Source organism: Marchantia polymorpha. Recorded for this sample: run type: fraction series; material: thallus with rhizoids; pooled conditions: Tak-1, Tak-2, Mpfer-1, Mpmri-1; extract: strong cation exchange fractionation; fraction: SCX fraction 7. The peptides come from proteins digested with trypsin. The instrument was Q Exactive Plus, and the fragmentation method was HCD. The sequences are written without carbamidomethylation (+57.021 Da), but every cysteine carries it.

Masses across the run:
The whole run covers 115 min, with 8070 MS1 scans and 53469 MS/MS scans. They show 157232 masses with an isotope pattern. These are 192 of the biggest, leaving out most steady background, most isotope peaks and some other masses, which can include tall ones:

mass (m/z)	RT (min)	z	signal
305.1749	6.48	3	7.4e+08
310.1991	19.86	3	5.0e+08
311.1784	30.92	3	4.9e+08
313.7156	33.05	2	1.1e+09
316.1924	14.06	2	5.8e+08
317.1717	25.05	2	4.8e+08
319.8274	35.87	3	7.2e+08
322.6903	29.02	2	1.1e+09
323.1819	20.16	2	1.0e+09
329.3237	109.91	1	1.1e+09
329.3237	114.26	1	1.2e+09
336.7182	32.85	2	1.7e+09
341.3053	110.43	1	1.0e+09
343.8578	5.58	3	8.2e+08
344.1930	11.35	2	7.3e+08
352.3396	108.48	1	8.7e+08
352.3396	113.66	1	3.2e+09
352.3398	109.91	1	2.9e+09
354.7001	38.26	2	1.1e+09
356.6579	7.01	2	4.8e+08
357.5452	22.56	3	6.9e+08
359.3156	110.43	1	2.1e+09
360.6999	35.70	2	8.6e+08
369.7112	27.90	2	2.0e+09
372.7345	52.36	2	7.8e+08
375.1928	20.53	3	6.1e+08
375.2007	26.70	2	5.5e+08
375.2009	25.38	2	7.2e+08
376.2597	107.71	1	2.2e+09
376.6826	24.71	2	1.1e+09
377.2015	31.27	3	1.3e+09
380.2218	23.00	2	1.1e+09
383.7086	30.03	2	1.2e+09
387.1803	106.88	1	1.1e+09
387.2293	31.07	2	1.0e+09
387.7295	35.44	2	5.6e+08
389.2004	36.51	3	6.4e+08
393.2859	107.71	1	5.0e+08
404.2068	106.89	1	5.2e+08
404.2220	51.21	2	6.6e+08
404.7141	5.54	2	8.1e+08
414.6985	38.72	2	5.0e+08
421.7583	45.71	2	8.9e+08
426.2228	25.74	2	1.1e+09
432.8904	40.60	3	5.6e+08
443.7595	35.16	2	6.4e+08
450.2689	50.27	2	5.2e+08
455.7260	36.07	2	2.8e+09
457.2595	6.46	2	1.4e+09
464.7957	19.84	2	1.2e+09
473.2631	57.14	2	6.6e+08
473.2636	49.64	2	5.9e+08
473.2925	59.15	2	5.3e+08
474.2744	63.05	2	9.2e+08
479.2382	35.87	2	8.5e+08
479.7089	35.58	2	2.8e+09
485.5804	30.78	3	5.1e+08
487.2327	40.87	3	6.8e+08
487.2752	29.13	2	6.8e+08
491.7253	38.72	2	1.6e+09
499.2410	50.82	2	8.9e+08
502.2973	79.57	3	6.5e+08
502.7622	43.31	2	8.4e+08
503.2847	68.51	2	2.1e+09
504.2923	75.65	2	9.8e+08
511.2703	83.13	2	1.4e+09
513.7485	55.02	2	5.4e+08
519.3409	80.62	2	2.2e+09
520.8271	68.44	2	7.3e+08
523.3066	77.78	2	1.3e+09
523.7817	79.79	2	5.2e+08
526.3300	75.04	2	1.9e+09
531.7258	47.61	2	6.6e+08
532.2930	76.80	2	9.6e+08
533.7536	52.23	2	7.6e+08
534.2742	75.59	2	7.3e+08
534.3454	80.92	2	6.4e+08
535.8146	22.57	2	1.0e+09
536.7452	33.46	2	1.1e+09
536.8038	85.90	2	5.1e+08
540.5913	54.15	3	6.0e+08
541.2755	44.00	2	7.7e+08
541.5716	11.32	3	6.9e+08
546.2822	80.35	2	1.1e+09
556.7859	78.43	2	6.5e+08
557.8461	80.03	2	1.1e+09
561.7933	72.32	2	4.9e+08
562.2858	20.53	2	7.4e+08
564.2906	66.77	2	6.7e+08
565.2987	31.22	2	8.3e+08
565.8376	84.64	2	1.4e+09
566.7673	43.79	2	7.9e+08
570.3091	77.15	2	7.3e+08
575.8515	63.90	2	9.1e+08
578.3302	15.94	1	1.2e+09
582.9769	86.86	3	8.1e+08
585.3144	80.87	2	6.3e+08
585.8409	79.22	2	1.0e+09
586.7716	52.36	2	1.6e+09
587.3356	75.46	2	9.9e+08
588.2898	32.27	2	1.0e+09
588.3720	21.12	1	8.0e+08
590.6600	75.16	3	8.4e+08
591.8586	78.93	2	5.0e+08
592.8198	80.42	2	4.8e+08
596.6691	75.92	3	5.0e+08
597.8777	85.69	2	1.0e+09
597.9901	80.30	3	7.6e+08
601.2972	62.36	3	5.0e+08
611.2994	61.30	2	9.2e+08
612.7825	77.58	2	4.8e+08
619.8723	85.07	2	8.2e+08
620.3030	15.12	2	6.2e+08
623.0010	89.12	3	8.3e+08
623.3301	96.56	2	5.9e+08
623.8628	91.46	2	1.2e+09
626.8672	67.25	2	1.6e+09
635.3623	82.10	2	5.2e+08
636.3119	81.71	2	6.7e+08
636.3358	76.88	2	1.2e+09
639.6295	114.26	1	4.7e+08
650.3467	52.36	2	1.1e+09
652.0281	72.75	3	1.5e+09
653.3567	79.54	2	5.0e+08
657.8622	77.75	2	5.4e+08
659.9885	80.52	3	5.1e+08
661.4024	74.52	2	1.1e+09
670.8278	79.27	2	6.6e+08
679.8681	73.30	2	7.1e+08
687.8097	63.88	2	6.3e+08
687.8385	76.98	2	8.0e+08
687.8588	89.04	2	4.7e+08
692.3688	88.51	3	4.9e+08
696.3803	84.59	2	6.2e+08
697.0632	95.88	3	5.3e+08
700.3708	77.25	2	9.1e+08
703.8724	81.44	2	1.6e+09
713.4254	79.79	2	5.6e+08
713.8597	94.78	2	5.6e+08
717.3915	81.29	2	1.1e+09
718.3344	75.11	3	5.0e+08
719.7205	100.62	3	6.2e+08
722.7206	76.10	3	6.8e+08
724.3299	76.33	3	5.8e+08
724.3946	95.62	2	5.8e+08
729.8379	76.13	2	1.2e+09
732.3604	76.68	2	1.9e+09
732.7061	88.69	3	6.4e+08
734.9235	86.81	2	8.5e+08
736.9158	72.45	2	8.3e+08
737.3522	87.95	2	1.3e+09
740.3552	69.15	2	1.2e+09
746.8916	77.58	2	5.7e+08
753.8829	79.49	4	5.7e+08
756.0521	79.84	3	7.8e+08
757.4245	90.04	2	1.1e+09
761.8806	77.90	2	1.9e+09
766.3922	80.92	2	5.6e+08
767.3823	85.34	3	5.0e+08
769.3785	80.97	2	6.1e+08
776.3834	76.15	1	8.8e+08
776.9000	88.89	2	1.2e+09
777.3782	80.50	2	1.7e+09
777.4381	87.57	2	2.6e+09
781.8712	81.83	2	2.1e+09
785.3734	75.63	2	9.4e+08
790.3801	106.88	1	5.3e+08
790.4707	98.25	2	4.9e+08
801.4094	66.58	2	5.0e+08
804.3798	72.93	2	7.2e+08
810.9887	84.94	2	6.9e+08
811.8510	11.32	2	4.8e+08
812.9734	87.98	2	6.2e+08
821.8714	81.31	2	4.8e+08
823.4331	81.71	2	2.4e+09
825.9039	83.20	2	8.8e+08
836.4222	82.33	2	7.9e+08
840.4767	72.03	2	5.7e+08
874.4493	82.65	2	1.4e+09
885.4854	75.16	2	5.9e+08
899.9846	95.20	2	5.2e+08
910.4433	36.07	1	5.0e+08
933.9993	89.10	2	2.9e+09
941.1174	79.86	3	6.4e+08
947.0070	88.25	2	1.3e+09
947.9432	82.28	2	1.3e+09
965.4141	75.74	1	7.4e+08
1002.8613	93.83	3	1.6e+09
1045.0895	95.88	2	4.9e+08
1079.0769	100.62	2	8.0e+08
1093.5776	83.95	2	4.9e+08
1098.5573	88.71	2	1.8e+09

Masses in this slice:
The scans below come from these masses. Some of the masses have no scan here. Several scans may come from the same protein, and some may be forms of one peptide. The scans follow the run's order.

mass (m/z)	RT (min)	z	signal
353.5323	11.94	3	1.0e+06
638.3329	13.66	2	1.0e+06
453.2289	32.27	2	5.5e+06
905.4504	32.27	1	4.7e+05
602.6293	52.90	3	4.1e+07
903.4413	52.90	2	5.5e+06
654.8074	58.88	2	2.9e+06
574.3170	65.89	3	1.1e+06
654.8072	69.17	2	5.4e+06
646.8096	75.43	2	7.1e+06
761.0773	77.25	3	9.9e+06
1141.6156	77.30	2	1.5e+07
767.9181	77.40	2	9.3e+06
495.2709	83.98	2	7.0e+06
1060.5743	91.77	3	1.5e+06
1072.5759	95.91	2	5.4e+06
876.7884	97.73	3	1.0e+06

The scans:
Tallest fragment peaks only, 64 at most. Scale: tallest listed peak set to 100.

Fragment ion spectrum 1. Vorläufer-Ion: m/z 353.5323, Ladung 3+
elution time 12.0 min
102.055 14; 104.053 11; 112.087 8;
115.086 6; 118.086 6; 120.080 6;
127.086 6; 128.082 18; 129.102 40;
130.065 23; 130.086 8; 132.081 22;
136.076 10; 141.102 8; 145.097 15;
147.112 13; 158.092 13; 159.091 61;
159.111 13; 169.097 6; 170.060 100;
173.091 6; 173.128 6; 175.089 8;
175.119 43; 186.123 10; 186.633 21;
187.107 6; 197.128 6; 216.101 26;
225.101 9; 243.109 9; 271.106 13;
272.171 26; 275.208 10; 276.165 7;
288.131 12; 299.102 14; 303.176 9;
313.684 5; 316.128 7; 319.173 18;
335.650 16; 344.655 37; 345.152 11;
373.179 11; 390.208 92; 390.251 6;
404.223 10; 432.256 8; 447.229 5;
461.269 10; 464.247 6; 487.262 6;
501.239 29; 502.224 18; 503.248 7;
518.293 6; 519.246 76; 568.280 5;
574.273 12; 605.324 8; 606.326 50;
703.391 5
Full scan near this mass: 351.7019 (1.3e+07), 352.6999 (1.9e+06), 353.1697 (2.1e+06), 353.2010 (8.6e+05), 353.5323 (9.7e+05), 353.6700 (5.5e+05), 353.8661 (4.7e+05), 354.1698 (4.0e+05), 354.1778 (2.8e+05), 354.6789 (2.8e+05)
Suggested sequence: unknown

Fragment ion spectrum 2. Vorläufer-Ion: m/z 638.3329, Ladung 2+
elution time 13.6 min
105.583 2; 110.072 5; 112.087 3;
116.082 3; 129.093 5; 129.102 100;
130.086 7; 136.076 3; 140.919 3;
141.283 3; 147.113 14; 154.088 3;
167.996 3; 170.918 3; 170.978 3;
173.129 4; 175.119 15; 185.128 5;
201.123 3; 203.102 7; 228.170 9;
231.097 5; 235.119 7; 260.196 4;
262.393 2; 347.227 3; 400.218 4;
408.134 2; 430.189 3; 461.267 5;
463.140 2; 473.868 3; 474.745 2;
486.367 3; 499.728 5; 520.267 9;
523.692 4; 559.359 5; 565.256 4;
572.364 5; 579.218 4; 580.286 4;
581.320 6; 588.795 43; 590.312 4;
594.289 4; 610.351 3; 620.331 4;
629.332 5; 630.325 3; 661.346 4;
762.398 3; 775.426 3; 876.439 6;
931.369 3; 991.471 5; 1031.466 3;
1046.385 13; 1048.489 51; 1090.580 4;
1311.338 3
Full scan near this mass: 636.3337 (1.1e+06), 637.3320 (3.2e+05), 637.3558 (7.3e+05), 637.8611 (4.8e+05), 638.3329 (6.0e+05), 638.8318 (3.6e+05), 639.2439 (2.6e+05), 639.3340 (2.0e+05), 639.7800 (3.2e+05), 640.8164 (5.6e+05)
Suggested sequence: VKGDNTAENSLK [99%]
Source protein: Elongator complex protein 1 (AXG93_909s1120, A0A176VFX7)
Annotation: 129.102: y1-H2O; 130.086: y1-NH3; 147.113: y1; 228.170: b2; 260.196: y2; 347.227: y3; 400.218: b4; 461.267: y4; 499.728: b10-H2O²⁺; 580.286: y11-NH3²⁺; 588.795: y11²⁺; 590.312: y5; 661.346: y6; 762.398: y7; 876.439: y8; 991.471: y9; 1031.466: y10-NH3; 1048.489: y10

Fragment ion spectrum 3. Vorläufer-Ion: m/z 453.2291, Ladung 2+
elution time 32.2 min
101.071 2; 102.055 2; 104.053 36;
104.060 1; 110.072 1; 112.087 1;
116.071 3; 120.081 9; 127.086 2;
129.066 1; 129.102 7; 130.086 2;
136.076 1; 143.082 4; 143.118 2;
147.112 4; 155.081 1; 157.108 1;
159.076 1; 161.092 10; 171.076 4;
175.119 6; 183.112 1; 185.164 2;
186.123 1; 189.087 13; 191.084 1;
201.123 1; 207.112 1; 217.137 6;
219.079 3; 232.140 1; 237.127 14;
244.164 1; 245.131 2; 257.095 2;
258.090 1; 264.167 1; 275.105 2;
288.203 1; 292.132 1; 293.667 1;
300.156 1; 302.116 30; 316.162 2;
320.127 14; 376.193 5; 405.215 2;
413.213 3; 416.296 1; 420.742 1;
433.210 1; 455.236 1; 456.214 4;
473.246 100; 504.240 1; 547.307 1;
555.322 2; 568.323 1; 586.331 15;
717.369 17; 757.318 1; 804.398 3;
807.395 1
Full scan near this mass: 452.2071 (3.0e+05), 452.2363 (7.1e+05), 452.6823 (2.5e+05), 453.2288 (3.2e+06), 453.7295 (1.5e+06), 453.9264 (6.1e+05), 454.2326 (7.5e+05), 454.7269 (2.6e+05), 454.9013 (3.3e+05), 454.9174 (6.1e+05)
Suggested sequence: TSMLPGSGR [99%]
Source protein: Uncharacterized protein (AXG93_939s1130, A0A176VP60)
Annotation: 104.053: immonium M; 112.087: immonium R-NH3; 127.086: int(PG-CO); 155.081: int(PG); 157.108: y1-H2O; 161.092: a2; 171.076: b2-H2O; 175.119: y1; 189.087: b2; 191.084: int(SM-CO); 217.137: int(ML-CO); 219.079: int(SM); 232.140: y2; 237.127: y5²⁺; 245.131: int(ML); 292.132: a3; 293.667: y6²⁺; 302.116: b3-H2O; 320.127: b3; 376.193: y4; 405.215: a4; 433.210: b4; 455.236: y5-H2O; 456.214: y5-NH3; 473.246: y5; 568.323: y6-H2O; 586.331: y6; 717.369: y7; 804.398: y8

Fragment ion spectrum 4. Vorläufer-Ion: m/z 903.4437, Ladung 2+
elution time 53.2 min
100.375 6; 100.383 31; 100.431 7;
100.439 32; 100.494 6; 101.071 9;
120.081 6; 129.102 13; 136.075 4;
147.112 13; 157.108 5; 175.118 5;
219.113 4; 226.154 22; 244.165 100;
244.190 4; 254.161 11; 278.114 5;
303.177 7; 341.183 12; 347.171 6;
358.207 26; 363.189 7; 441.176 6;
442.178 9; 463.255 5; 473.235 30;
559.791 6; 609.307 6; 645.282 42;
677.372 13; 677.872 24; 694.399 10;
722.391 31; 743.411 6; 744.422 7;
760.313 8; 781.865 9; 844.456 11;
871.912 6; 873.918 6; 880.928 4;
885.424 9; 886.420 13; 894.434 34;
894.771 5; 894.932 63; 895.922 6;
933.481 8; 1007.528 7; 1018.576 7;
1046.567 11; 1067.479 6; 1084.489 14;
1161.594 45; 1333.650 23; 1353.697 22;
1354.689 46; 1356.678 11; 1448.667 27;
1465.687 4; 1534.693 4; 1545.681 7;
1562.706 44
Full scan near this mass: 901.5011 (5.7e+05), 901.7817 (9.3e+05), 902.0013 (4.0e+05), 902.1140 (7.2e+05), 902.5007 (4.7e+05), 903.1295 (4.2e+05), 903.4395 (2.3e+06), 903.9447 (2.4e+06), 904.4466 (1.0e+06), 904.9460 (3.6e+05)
Suggested sequence: RPSGPNLPNLDGDDNPK [99%]
Source protein: Uncharacterized protein (AXG93_939s1130, A0A176VP60)
Annotation: 129.102: y1-H2O; 147.112: y1; 226.154: y2-H2O; 244.165: y2; 254.161: b2; 341.183: y3-NH3; 358.207: y3; 473.235: y4; 609.307: b6; 645.282: y6; 694.399: a7; 722.391: b7; 760.313: y7; 781.865: b15²⁺; 894.434: p-H2O²⁺; 894.932: p-NH3²⁺; 933.481: b9; 1018.576: a10; 1046.567: b10; 1084.489: y10; 1161.594: b11; 1333.650: b13; 1448.667: b14; 1465.687: y14; 1534.693: y15-H2O; 1545.681: b15-NH3; 1562.706: b15

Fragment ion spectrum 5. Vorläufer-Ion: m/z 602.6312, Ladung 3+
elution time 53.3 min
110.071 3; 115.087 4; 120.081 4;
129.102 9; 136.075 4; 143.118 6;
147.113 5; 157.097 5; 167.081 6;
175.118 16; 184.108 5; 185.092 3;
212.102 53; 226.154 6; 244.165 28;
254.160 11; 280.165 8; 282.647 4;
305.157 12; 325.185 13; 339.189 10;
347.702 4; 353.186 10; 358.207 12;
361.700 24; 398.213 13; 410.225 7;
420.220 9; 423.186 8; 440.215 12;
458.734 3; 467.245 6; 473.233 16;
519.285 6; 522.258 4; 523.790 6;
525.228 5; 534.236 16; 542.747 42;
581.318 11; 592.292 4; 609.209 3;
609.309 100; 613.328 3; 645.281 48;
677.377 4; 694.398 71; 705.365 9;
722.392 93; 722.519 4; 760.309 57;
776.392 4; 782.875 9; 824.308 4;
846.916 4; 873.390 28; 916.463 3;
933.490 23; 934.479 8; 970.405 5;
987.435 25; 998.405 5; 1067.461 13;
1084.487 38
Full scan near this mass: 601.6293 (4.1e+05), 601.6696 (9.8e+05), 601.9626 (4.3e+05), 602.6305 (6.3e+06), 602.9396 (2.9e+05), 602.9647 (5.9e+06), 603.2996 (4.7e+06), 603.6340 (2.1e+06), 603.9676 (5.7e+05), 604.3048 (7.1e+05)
The same neutral mass as scan 4, at another charge and at about the same time. Shared peaks include scan 4's b9, y1, y2, y3, y4, y6, y7 and y10.
Suggested sequence: RPSGPNLPNLDGDDNPK [99%]
Source protein: Uncharacterized protein (AXG93_939s1130, A0A176VP60)
Annotation: 129.102: y1-H2O; 147.113: y1; 157.097: int(PS-CO); 167.081: int(PS-H2O); 184.108: int(PN-CO); 185.092: int(PS); 212.102: int(PN); 226.154: y2-H2O; 244.165: y2; 254.160: b2; 305.157: b6²⁺; 325.185: int(PNL); 353.186: b7-NH3²⁺; 358.207: y3; 361.700: b7²⁺; 398.213: b4; 410.225: b8²⁺; 440.215: int(PNLD); 458.734: b9-NH3²⁺; 467.245: b9²⁺; 473.233: y4; 523.790: b10²⁺; 534.236: y10-NH3²⁺; 542.747: y10²⁺; 609.309: b6; 645.281: y6; 694.398: a7; 705.365: b7-NH3; 722.392: b7; 760.309: y7; 873.390: y8; 916.463: b9-NH3; 933.490: b9; 970.405: y9-NH3; 987.435: y9; 1067.461: y10-NH3; 1084.487: y10

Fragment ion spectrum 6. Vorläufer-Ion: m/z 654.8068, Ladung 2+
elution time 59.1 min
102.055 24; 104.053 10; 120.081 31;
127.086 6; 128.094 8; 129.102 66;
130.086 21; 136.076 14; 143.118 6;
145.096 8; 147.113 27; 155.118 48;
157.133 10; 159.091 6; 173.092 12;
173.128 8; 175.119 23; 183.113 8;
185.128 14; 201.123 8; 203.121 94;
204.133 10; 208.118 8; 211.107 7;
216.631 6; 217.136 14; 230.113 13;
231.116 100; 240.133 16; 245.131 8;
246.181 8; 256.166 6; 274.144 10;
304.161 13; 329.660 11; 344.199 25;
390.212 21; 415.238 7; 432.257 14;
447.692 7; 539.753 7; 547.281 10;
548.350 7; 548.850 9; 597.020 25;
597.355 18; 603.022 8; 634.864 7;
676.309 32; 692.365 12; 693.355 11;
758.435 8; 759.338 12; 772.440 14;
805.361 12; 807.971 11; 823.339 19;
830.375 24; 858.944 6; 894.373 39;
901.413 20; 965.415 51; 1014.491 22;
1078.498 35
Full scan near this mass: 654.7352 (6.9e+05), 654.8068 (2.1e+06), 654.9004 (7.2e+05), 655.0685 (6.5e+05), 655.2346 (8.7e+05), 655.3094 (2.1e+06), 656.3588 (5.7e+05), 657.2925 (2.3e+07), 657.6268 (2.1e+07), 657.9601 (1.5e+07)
Suggested sequence: VMLAAM[+15.9949]GNDWGK [99%]
Source protein: Uncharacterized protein (AXG93_939s1130, A0A176VP60)
Annotation: 104.053: immonium M; 129.102: y1-H2O; 130.086: y1-NH3; 147.113: y1; 157.133: int(LA-CO); 159.091: immonium W; 185.128: int(LA); 203.121: a2; 204.133: y2; 217.136: int(ML-CO); 231.116: b2; 245.131: int(ML); 256.166: int(LAA); 344.199: b3; 390.212: y3; 415.238: b4; 447.692: y8²⁺; 539.753: y10²⁺; 676.309: y6; 759.338: y7-CH4SO; 823.339: y7; 830.375: y8-CH4SO; 894.373: y8; 901.413: y9-CH4SO; 965.415: y9; 1078.498: y10

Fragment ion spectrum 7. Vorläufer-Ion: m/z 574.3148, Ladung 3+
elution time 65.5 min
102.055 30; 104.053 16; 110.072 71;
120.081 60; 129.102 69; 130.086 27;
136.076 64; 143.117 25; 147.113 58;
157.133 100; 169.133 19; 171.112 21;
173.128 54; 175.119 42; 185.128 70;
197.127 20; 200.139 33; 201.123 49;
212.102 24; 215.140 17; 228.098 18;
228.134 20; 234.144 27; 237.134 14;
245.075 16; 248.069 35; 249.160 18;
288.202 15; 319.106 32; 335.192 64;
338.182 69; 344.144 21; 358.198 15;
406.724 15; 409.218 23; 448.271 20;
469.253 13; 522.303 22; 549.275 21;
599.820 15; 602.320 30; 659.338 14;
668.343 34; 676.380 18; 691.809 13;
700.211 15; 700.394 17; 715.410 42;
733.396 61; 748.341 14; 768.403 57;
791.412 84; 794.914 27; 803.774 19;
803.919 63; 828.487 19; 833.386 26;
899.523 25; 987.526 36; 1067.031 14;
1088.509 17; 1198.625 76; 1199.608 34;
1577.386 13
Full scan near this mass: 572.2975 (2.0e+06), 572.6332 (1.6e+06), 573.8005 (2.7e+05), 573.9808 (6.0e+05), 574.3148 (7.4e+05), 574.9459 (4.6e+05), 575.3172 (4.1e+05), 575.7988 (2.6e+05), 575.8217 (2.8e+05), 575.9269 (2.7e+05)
Suggested sequence: LATVHPNPVDEVITSK isolated at M+1 [99%]
Source protein: L-fucokinase domain-containing protein (AXG93_638s1250, A0A176W533)
Annotation: 102.055: immonium E; 110.072: immonium H; 129.102: y1-H2O; 130.086: y1-NH3; 147.113: y1; 157.133: a2; 169.133: int(PV-CO); 173.128: int(TV-CO); 185.128: b2; 197.127: int(PV); 201.123: int(TV); 212.102: int(PN); 215.140: int(IT); 234.144: y2; 237.134: int(VH); 245.075: int(DE); 335.192: y3; 338.182: int(TVH); 344.144: int(VDE); 358.198: b7-H2O²⁺; 406.724: b8-H2O²⁺; 409.218: int(ATVH); 448.271: y4; 522.303: b5; 599.820: y11²⁺; 659.338: y12-H2O²⁺; 668.343: y12²⁺; 676.380: y6; 733.396: b7; 768.403: y14²⁺; 791.412: y7; 794.914: y15-H2O²⁺; 803.919: y15²⁺; 987.526: y9; 1198.625: y11

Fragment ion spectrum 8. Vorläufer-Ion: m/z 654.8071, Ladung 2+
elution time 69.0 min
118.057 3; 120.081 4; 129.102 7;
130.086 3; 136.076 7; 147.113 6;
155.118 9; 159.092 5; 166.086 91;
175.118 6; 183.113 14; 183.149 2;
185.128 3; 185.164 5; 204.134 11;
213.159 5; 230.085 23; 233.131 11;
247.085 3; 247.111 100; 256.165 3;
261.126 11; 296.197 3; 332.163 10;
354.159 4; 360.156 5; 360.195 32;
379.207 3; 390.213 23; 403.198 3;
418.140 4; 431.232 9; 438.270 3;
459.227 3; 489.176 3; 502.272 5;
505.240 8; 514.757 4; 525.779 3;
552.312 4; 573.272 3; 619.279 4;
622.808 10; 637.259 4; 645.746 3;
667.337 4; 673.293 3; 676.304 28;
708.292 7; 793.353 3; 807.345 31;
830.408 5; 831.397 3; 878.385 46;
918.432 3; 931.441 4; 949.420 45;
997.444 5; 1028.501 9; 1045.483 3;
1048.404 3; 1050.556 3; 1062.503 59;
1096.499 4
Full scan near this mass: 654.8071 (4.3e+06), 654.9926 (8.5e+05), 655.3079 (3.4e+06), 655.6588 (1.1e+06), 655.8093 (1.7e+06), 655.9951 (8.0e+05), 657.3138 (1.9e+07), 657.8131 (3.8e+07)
The same precursor as scan 6, but 10 min later. A modification may sit on another residue here, which would move the fragments between the two sites. Recurring here: scan 6's y1, y2, y3 and y6.
Suggested sequence: VM[+15.9949]LAAMGNDWGK [99%]
Source protein: Uncharacterized protein (AXG93_939s1130, A0A176VP60)
Annotation: 129.102: y1-H2O; 130.086: y1-NH3; 147.113: y1; 159.092: immonium W; 183.113: b2-CH4SO; 185.128: int(LA); 204.134: y2; 233.131: int(M[+15.9949]L-CO); 247.111: b2; 256.165: int(LAA); 261.126: int(M[+15.9949]L); 296.197: b3-CH4SO; 332.163: int(M[+15.9949]LA); 360.195: b3; 390.213: y3; 403.198: int(M[+15.9949]LAA); 418.140: int(MGND); 431.232: b4; 438.270: b5-CH4SO; 502.272: b5; 505.240: y4; 619.279: y5; 622.808: p-CH4SO²⁺; 676.304: y6; 807.345: y7; 878.385: y8; 949.420: y9; 1045.483: y10-NH3; 1062.503: y10
Likely interfering peptide: QGETTHAPLPTYDTYLR (3+, m/z 654.99): 175.118: y1; 552.312: y4; 667.337: y5; 830.408: y6; 1028.501: y8

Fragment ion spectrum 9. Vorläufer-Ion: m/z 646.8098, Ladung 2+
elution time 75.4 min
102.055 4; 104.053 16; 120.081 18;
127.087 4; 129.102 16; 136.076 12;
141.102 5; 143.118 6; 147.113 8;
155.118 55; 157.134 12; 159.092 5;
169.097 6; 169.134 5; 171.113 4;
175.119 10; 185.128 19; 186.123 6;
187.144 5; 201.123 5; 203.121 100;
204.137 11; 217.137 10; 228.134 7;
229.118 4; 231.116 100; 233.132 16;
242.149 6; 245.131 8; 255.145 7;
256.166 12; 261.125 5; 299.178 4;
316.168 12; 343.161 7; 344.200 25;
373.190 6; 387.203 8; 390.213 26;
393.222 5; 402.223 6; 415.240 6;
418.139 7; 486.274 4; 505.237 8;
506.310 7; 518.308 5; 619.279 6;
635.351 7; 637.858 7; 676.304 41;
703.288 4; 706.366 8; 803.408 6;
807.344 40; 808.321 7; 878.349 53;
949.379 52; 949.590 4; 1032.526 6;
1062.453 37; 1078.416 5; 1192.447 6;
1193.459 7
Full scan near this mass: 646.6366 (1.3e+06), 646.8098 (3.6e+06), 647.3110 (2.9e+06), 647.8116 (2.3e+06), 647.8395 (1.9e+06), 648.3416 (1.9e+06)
Relative to scan 6, the neutral mass is about 15.99 Da lighter. The peaks in common include that scan's b2, b3, b4, y1, y2, y3 and y6. Moved by the same mass: scan 6's y7 to 807.344.
Suggested sequence: VMLAAMGNDWGK [99%]
Source protein: Uncharacterized protein (AXG93_939s1130, A0A176VP60)
Annotation: 104.053: immonium M; 129.102: y1-H2O; 147.113: y1; 157.134: int(LA-CO); 159.092: immonium W; 185.128: int(LA); 186.123: y2-H2O; 203.121: a2; 204.137: y2; 217.137: int(ML-CO); 231.116: b2; 245.131: int(ML); 256.166: int(LAA); 316.168: int(MLA); 344.200: b3; 373.190: y3-NH3; 387.203: int(MLAA); 390.213: y3; 415.240: b4; 418.139: int(MGND); 486.274: b5; 505.237: y4; 619.279: y5; 676.304: y6; 807.344: y7

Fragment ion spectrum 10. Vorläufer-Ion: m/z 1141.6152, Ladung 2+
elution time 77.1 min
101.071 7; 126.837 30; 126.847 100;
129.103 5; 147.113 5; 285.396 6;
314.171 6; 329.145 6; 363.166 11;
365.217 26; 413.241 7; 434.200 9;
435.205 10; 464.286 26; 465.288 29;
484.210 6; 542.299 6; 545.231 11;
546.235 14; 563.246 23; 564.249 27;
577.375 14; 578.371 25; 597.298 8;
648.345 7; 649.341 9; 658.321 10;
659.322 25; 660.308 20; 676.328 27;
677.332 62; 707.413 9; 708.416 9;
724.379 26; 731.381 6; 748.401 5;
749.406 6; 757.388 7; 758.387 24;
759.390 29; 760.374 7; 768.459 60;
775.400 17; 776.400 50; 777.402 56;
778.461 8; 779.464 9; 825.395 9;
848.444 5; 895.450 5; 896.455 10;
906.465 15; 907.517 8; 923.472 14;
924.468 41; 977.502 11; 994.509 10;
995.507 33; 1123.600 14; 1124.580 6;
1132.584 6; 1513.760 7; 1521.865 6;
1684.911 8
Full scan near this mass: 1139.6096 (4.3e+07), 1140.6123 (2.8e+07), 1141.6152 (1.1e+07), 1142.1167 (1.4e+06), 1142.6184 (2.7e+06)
Suggested sequence: NPNSAIYGQDVIQIPPKGELK isolated at M+1 [70%]
Source protein: Uncharacterized protein (AXG93_939s1130, A0A176VP60), if the peptide is right
Annotation: 101.071: immonium Q; 129.103: y1-H2O; 147.113: y1; 484.210: b5; 597.298: b6; 768.459: y7; 1132.584: p-NH3²⁺; 1513.760: b14; 1521.865: y14; 1684.911: y15

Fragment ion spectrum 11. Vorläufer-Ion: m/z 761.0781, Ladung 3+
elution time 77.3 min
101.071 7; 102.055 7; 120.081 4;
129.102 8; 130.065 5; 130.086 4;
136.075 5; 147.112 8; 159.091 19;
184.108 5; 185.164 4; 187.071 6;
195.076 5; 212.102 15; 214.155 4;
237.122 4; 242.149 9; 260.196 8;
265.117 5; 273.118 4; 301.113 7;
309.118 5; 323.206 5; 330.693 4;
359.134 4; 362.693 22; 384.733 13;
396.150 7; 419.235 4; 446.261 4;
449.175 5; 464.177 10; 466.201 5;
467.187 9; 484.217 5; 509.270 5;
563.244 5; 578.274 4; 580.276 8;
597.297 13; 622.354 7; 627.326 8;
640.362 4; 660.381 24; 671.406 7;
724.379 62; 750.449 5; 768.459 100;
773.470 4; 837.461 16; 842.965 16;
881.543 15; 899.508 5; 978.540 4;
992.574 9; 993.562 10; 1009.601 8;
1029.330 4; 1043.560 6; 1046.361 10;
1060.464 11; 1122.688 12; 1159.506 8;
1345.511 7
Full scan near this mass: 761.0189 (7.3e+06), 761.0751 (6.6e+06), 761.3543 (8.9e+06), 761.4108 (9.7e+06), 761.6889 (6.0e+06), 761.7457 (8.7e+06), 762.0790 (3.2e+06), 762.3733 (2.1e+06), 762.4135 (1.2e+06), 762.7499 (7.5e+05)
Suggested sequence: NPNSAIYGQDVIQIPPKGELK [99%]
Source protein: Uncharacterized protein (AXG93_939s1130, A0A176VP60)
Annotation: 101.071: immonium Q; 102.055: immonium E; 129.102: y1-H2O; 130.086: y1-NH3; 136.075: immonium Y; 147.112: y1; 184.108: a2; 187.071: int(GE); 195.076: b2-NH3; 212.102: b2; 214.155: int(IQ-CO); 242.149: int(IQ); 260.196: y2; 273.118: int(NSA); 301.113: int(GQD); 309.118: b3-NH3; 323.206: int(PPK); 384.733: y7²⁺; 396.150: b4-NH3; 446.261: y4; 464.177: int(YGQD); 466.201: b5-H2O; 467.187: b5-NH3; 484.217: b5; 509.270: int(PPKGE); 580.276: b6-NH3; 597.297: b6; 622.354: int(PPKGEL); 660.381: y12-NH3²⁺; 671.406: y6; 750.449: y7-H2O; 768.459: y7; 842.965: y15²⁺; 881.543: y8; 899.508: y16²⁺; 978.540: y18²⁺; 992.574: y9-NH3; 1009.601: y9; 1060.464: b10; 1122.688: y10
Likely interfering peptide: WGDAADEDEGIEGVLPPM[+15.9949]HVK (3+, m/z 761.02): 359.134: b3; 627.326: y5; 724.379: y6; 837.461: y7; 1046.361: b10; 1345.511: b13

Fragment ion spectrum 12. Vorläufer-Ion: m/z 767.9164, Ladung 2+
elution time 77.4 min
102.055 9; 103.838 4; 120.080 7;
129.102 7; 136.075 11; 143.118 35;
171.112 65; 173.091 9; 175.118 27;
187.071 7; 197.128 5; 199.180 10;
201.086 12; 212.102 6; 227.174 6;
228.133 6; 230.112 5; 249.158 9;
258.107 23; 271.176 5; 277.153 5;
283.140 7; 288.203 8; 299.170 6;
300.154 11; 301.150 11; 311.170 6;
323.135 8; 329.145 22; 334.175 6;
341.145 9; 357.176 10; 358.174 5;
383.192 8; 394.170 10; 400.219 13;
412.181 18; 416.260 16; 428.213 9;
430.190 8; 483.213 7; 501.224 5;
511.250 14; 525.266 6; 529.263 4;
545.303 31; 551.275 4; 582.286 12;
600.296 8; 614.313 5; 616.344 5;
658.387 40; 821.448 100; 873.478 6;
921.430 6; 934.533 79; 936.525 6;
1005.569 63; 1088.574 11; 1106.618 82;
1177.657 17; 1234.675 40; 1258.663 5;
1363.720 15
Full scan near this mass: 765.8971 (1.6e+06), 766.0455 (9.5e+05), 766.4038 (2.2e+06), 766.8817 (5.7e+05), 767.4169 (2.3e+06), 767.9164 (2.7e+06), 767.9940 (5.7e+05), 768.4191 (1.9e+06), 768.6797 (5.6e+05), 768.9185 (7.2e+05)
Suggested sequence: VAEGATALYIEQIR isolated at M+1 [90%]
Source protein: Conserved oligomeric Golgi complex subunit 7 (AXG93_1335s1450, A0A176W7F1)
Annotation: 102.055: immonium E; 136.075: immonium Y; 143.118: a2; 171.112: b2; 173.091: int(AT); 175.118: y1; 187.071: int(EG); 201.086: int(AE); 212.102: int(GAT-H2O); 230.112: int(GAT); 249.158: int(LY-CO); 258.107: int(EQ); 271.176: y2-NH3; 277.153: int(LY); 288.203: y2; 300.154: b3; 301.150: int(GATA); 329.145: int(AEGA); 357.176: b4; 400.219: a5; 416.260: y3; 428.213: b5; 511.250: b6-H2O; 529.263: b6; 545.303: y4; 582.286: b7-H2O; 600.296: b7; 658.387: y5; 821.448: y6; 934.533: y7; 1005.569: y8; 1106.618: y9; 1177.657: y10; 1234.675: y11; 1363.720: y12

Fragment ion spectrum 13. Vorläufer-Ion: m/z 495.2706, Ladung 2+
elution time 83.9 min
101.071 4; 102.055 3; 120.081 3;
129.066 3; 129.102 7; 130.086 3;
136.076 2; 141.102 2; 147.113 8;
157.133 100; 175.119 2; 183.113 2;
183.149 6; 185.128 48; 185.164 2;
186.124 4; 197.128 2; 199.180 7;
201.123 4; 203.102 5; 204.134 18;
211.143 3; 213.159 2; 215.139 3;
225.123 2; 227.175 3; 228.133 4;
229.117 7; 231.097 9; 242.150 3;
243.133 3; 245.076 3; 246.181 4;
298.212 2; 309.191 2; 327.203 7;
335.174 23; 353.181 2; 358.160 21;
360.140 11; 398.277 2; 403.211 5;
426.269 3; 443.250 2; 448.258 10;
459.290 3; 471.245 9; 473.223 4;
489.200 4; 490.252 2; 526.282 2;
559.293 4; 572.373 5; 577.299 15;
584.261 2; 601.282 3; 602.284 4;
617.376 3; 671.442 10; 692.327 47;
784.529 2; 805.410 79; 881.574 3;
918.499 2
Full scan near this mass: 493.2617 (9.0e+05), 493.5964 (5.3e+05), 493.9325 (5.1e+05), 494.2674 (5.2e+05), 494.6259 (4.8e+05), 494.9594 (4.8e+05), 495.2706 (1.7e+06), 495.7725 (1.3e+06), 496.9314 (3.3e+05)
Suggested sequence: ALLDELMGK [99%]
Source protein: U1-type domain-containing protein (AXG93_2508s1100, A0A176WDE9)
Annotation: 102.055: immonium E; 129.102: y1-H2O; 130.086: y1-NH3; 147.113: y1; 157.133: a2; 185.128: b2; 186.124: y2-H2O; 199.180: int(LL-CO); 201.123: int(LD-CO); 204.134: y2; 215.139: int(EL-CO); 225.123: int(EL-H2O); 227.175: int(LL); 229.117: int(LD); 243.133: int(EL); 245.076: int(DE); 298.212: b3; 335.174: y3; 358.160: int(LDE); 403.211: y7²⁺; 448.258: y4; 471.245: int(LLDE); 489.200: int(DELM); 559.293: y5-H2O; 577.299: y5; 692.327: y6; 805.410: y7; 918.499: y8

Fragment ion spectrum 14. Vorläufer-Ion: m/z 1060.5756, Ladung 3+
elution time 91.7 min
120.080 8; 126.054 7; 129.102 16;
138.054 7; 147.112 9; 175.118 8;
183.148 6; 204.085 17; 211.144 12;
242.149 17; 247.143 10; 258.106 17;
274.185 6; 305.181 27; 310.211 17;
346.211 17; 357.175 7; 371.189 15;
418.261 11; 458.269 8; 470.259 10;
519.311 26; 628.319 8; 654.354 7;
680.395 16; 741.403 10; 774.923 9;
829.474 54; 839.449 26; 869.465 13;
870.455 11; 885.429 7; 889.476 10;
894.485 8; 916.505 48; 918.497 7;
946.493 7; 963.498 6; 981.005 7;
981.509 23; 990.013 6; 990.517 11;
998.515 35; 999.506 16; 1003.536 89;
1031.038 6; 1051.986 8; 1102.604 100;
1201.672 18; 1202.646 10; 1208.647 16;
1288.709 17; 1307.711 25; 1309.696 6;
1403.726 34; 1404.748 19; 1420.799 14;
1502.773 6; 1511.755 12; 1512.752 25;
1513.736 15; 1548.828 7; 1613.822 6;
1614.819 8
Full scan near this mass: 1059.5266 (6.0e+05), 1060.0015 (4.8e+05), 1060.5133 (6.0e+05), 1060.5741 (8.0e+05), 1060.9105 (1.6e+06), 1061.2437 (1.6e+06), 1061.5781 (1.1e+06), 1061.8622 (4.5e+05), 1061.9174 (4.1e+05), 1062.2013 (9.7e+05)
Suggested sequence: LKEEQLQEPIVLQEVDSVVSSPNVTIGTK [99%]
Source protein: Elongator complex protein 1 (AXG93_909s1120, A0A176VFX7)
Annotation: 129.102: y1-H2O; 147.112: y1; 183.148: int(PI-CO); 211.144: int(PI); 242.149: int(QL); 258.106: int(EQ); 305.181: y3; 310.211: int(PIV); 357.175: int(QEV); 371.189: int(EQL); 418.261: y4; 470.259: int(VLQE); 519.311: y5; 628.319: b5; 654.354: b11²⁺; 680.395: int(PIVLQE); 741.403: b6; 774.923: b13²⁺; 829.474: y8; 839.449: b14²⁺; 869.465: b7; 916.505: y9; 946.493: b16²⁺; 981.005: b17-H2O²⁺; 981.509: b17-NH3²⁺; 990.013: b17²⁺; 990.517: b17²⁺+i; 998.515: b8; 1003.536: y10; 1031.038: b18-NH3²⁺; 1102.604: y11; 1201.672: y12; 1208.647: b10; 1288.709: y13; 1307.711: b11; 1403.726: y14; 1420.799: b12; 1613.822: y16-H2O; 1614.819: y16-NH3

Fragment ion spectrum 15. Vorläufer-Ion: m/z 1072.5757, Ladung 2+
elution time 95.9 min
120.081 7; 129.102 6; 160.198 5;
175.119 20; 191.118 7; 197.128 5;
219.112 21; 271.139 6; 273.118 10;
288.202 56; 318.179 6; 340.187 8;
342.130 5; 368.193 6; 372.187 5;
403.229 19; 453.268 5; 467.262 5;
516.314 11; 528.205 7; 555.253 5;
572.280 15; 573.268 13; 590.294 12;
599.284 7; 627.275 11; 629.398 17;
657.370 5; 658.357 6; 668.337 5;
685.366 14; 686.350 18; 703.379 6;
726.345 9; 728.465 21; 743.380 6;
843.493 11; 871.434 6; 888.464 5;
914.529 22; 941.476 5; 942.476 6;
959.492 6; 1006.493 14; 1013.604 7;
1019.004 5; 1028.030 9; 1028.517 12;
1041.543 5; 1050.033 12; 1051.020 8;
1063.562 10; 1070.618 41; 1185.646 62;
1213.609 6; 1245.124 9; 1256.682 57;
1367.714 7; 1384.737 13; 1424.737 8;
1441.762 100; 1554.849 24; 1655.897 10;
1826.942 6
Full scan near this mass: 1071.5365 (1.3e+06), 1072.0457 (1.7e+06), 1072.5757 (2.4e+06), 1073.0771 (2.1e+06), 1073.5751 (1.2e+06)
Suggested sequence: no reliable match

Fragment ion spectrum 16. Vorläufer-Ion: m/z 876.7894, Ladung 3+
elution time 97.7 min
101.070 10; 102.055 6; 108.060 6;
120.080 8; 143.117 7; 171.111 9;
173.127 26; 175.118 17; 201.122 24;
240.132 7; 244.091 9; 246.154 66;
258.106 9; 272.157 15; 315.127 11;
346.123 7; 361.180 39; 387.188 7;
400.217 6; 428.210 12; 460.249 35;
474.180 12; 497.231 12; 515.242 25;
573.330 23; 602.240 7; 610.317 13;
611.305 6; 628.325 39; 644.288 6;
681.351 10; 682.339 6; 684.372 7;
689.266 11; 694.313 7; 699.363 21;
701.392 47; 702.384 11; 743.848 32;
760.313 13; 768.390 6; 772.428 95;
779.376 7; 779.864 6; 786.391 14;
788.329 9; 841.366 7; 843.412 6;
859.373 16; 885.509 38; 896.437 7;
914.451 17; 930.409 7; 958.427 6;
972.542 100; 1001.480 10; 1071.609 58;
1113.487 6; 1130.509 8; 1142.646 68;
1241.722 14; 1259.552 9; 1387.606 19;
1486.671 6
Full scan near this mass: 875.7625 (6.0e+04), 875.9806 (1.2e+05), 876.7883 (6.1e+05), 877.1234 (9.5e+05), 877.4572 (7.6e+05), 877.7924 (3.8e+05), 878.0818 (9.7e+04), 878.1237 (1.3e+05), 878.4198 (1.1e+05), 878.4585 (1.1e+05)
Suggested sequence: SLADQIASGASEEQVAVSLAQIVDAR [99%]
Source protein: Uncharacterized protein (Mp_4g23420, A0AAF6BCY9)
Annotation: 101.070: immonium Q; 102.055: immonium E; 143.117: int(VA-CO); 171.111: int(VA); 173.127: a2; 175.118: y1; 201.122: b2; 244.091: int(DQ); 246.154: y2; 258.106: int(EQ); 272.157: b3; 315.127: int(ADQ); 346.123: int(SEE); 361.180: y3; 387.188: b4; 400.217: int(QIAS); 428.210: int(LADQ); 460.249: y4; 474.180: int(SEEQ); 497.231: b5-H2O; 515.242: b5; 573.330: y5; 610.317: b6-H2O; 611.305: b6-NH3; 628.325: b6; 681.351: b7-H2O; 682.339: b7-NH3; 684.372: y6-NH3; 699.363: b7; 701.392: y6; 768.390: b8-H2O; 772.428: y7; 786.391: b8; 843.412: b9; 885.509: y8; 896.437: b10-H2O; 914.451: b10; 972.542: y9; 1001.480: b11; 1071.609: y10; 1113.487: b12-NH3; 1130.509: b12; 1142.646: y11; 1241.722: y12; 1259.552: b13; 1387.606: b14; 1486.671: b15

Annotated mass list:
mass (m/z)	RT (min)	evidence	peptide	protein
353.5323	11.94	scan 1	unknown	-
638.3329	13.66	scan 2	VKGDNTAENSLK	Elongator complex protein 1 (A0A176VFX7)
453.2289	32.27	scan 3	TSMLPGSGR	Uncharacterized protein (A0A176VP60)
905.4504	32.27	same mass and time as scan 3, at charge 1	TSMLPGSGR	Uncharacterized protein (A0A176VP60)
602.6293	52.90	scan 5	RPSGPNLPNLDGDDNPK	Uncharacterized protein (A0A176VP60)
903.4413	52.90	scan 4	RPSGPNLPNLDGDDNPK	Uncharacterized protein (A0A176VP60)
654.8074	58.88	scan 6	VMLAAM[+15.9949]GNDWGK	Uncharacterized protein (A0A176VP60)
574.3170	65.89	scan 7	LATVHPNPVDEVITSK isolated at M+1	L-fucokinase domain-containing protein (A0A176W533)
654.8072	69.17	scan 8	VM[+15.9949]LAAMGNDWGK	Uncharacterized protein (A0A176VP60)
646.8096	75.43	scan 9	VMLAAMGNDWGK	Uncharacterized protein (A0A176VP60)
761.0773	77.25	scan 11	NPNSAIYGQDVIQIPPKGELK	Uncharacterized protein (A0A176VP60)
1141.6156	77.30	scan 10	NPNSAIYGQDVIQIPPKGELK isolated at M+1 (uncertain)	Uncharacterized protein (A0A176VP60), if the peptide is right
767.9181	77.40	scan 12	VAEGATALYIEQIR isolated at M+1	Conserved oligomeric Golgi complex subunit 7 (A0A176W7F1)
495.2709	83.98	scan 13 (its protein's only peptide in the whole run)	ALLDELMGK	U1-type domain-containing protein (A0A176WDE9) (rests on one peptide)
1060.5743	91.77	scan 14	LKEEQLQEPIVLQEVDSVVSSPNVTIGTK	Elongator complex protein 1 (A0A176VFX7)
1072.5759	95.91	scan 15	unknown	-
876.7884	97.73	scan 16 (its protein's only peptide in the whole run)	SLADQIASGASEEQVAVSLAQIVDAR	Uncharacterized protein (A0AAF6BCY9) (rests on one peptide)

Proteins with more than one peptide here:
- Scans 2 and 14: 2 peptides of Elongator complex protein 1 (AXG93_909s1120, A0A176VFX7). These scans cover residues 708-719 and 1352-1380 of its 1577 residues.
- Scans 3, 4, 5, 6, 8, 9 and 11: 4 peptides of Uncharacterized protein (AXG93_939s1130, A0A176VP60). These scans cover residues 59-84, 111-122 and 172-192 of its 230 residues. Scan 10 may belong here too.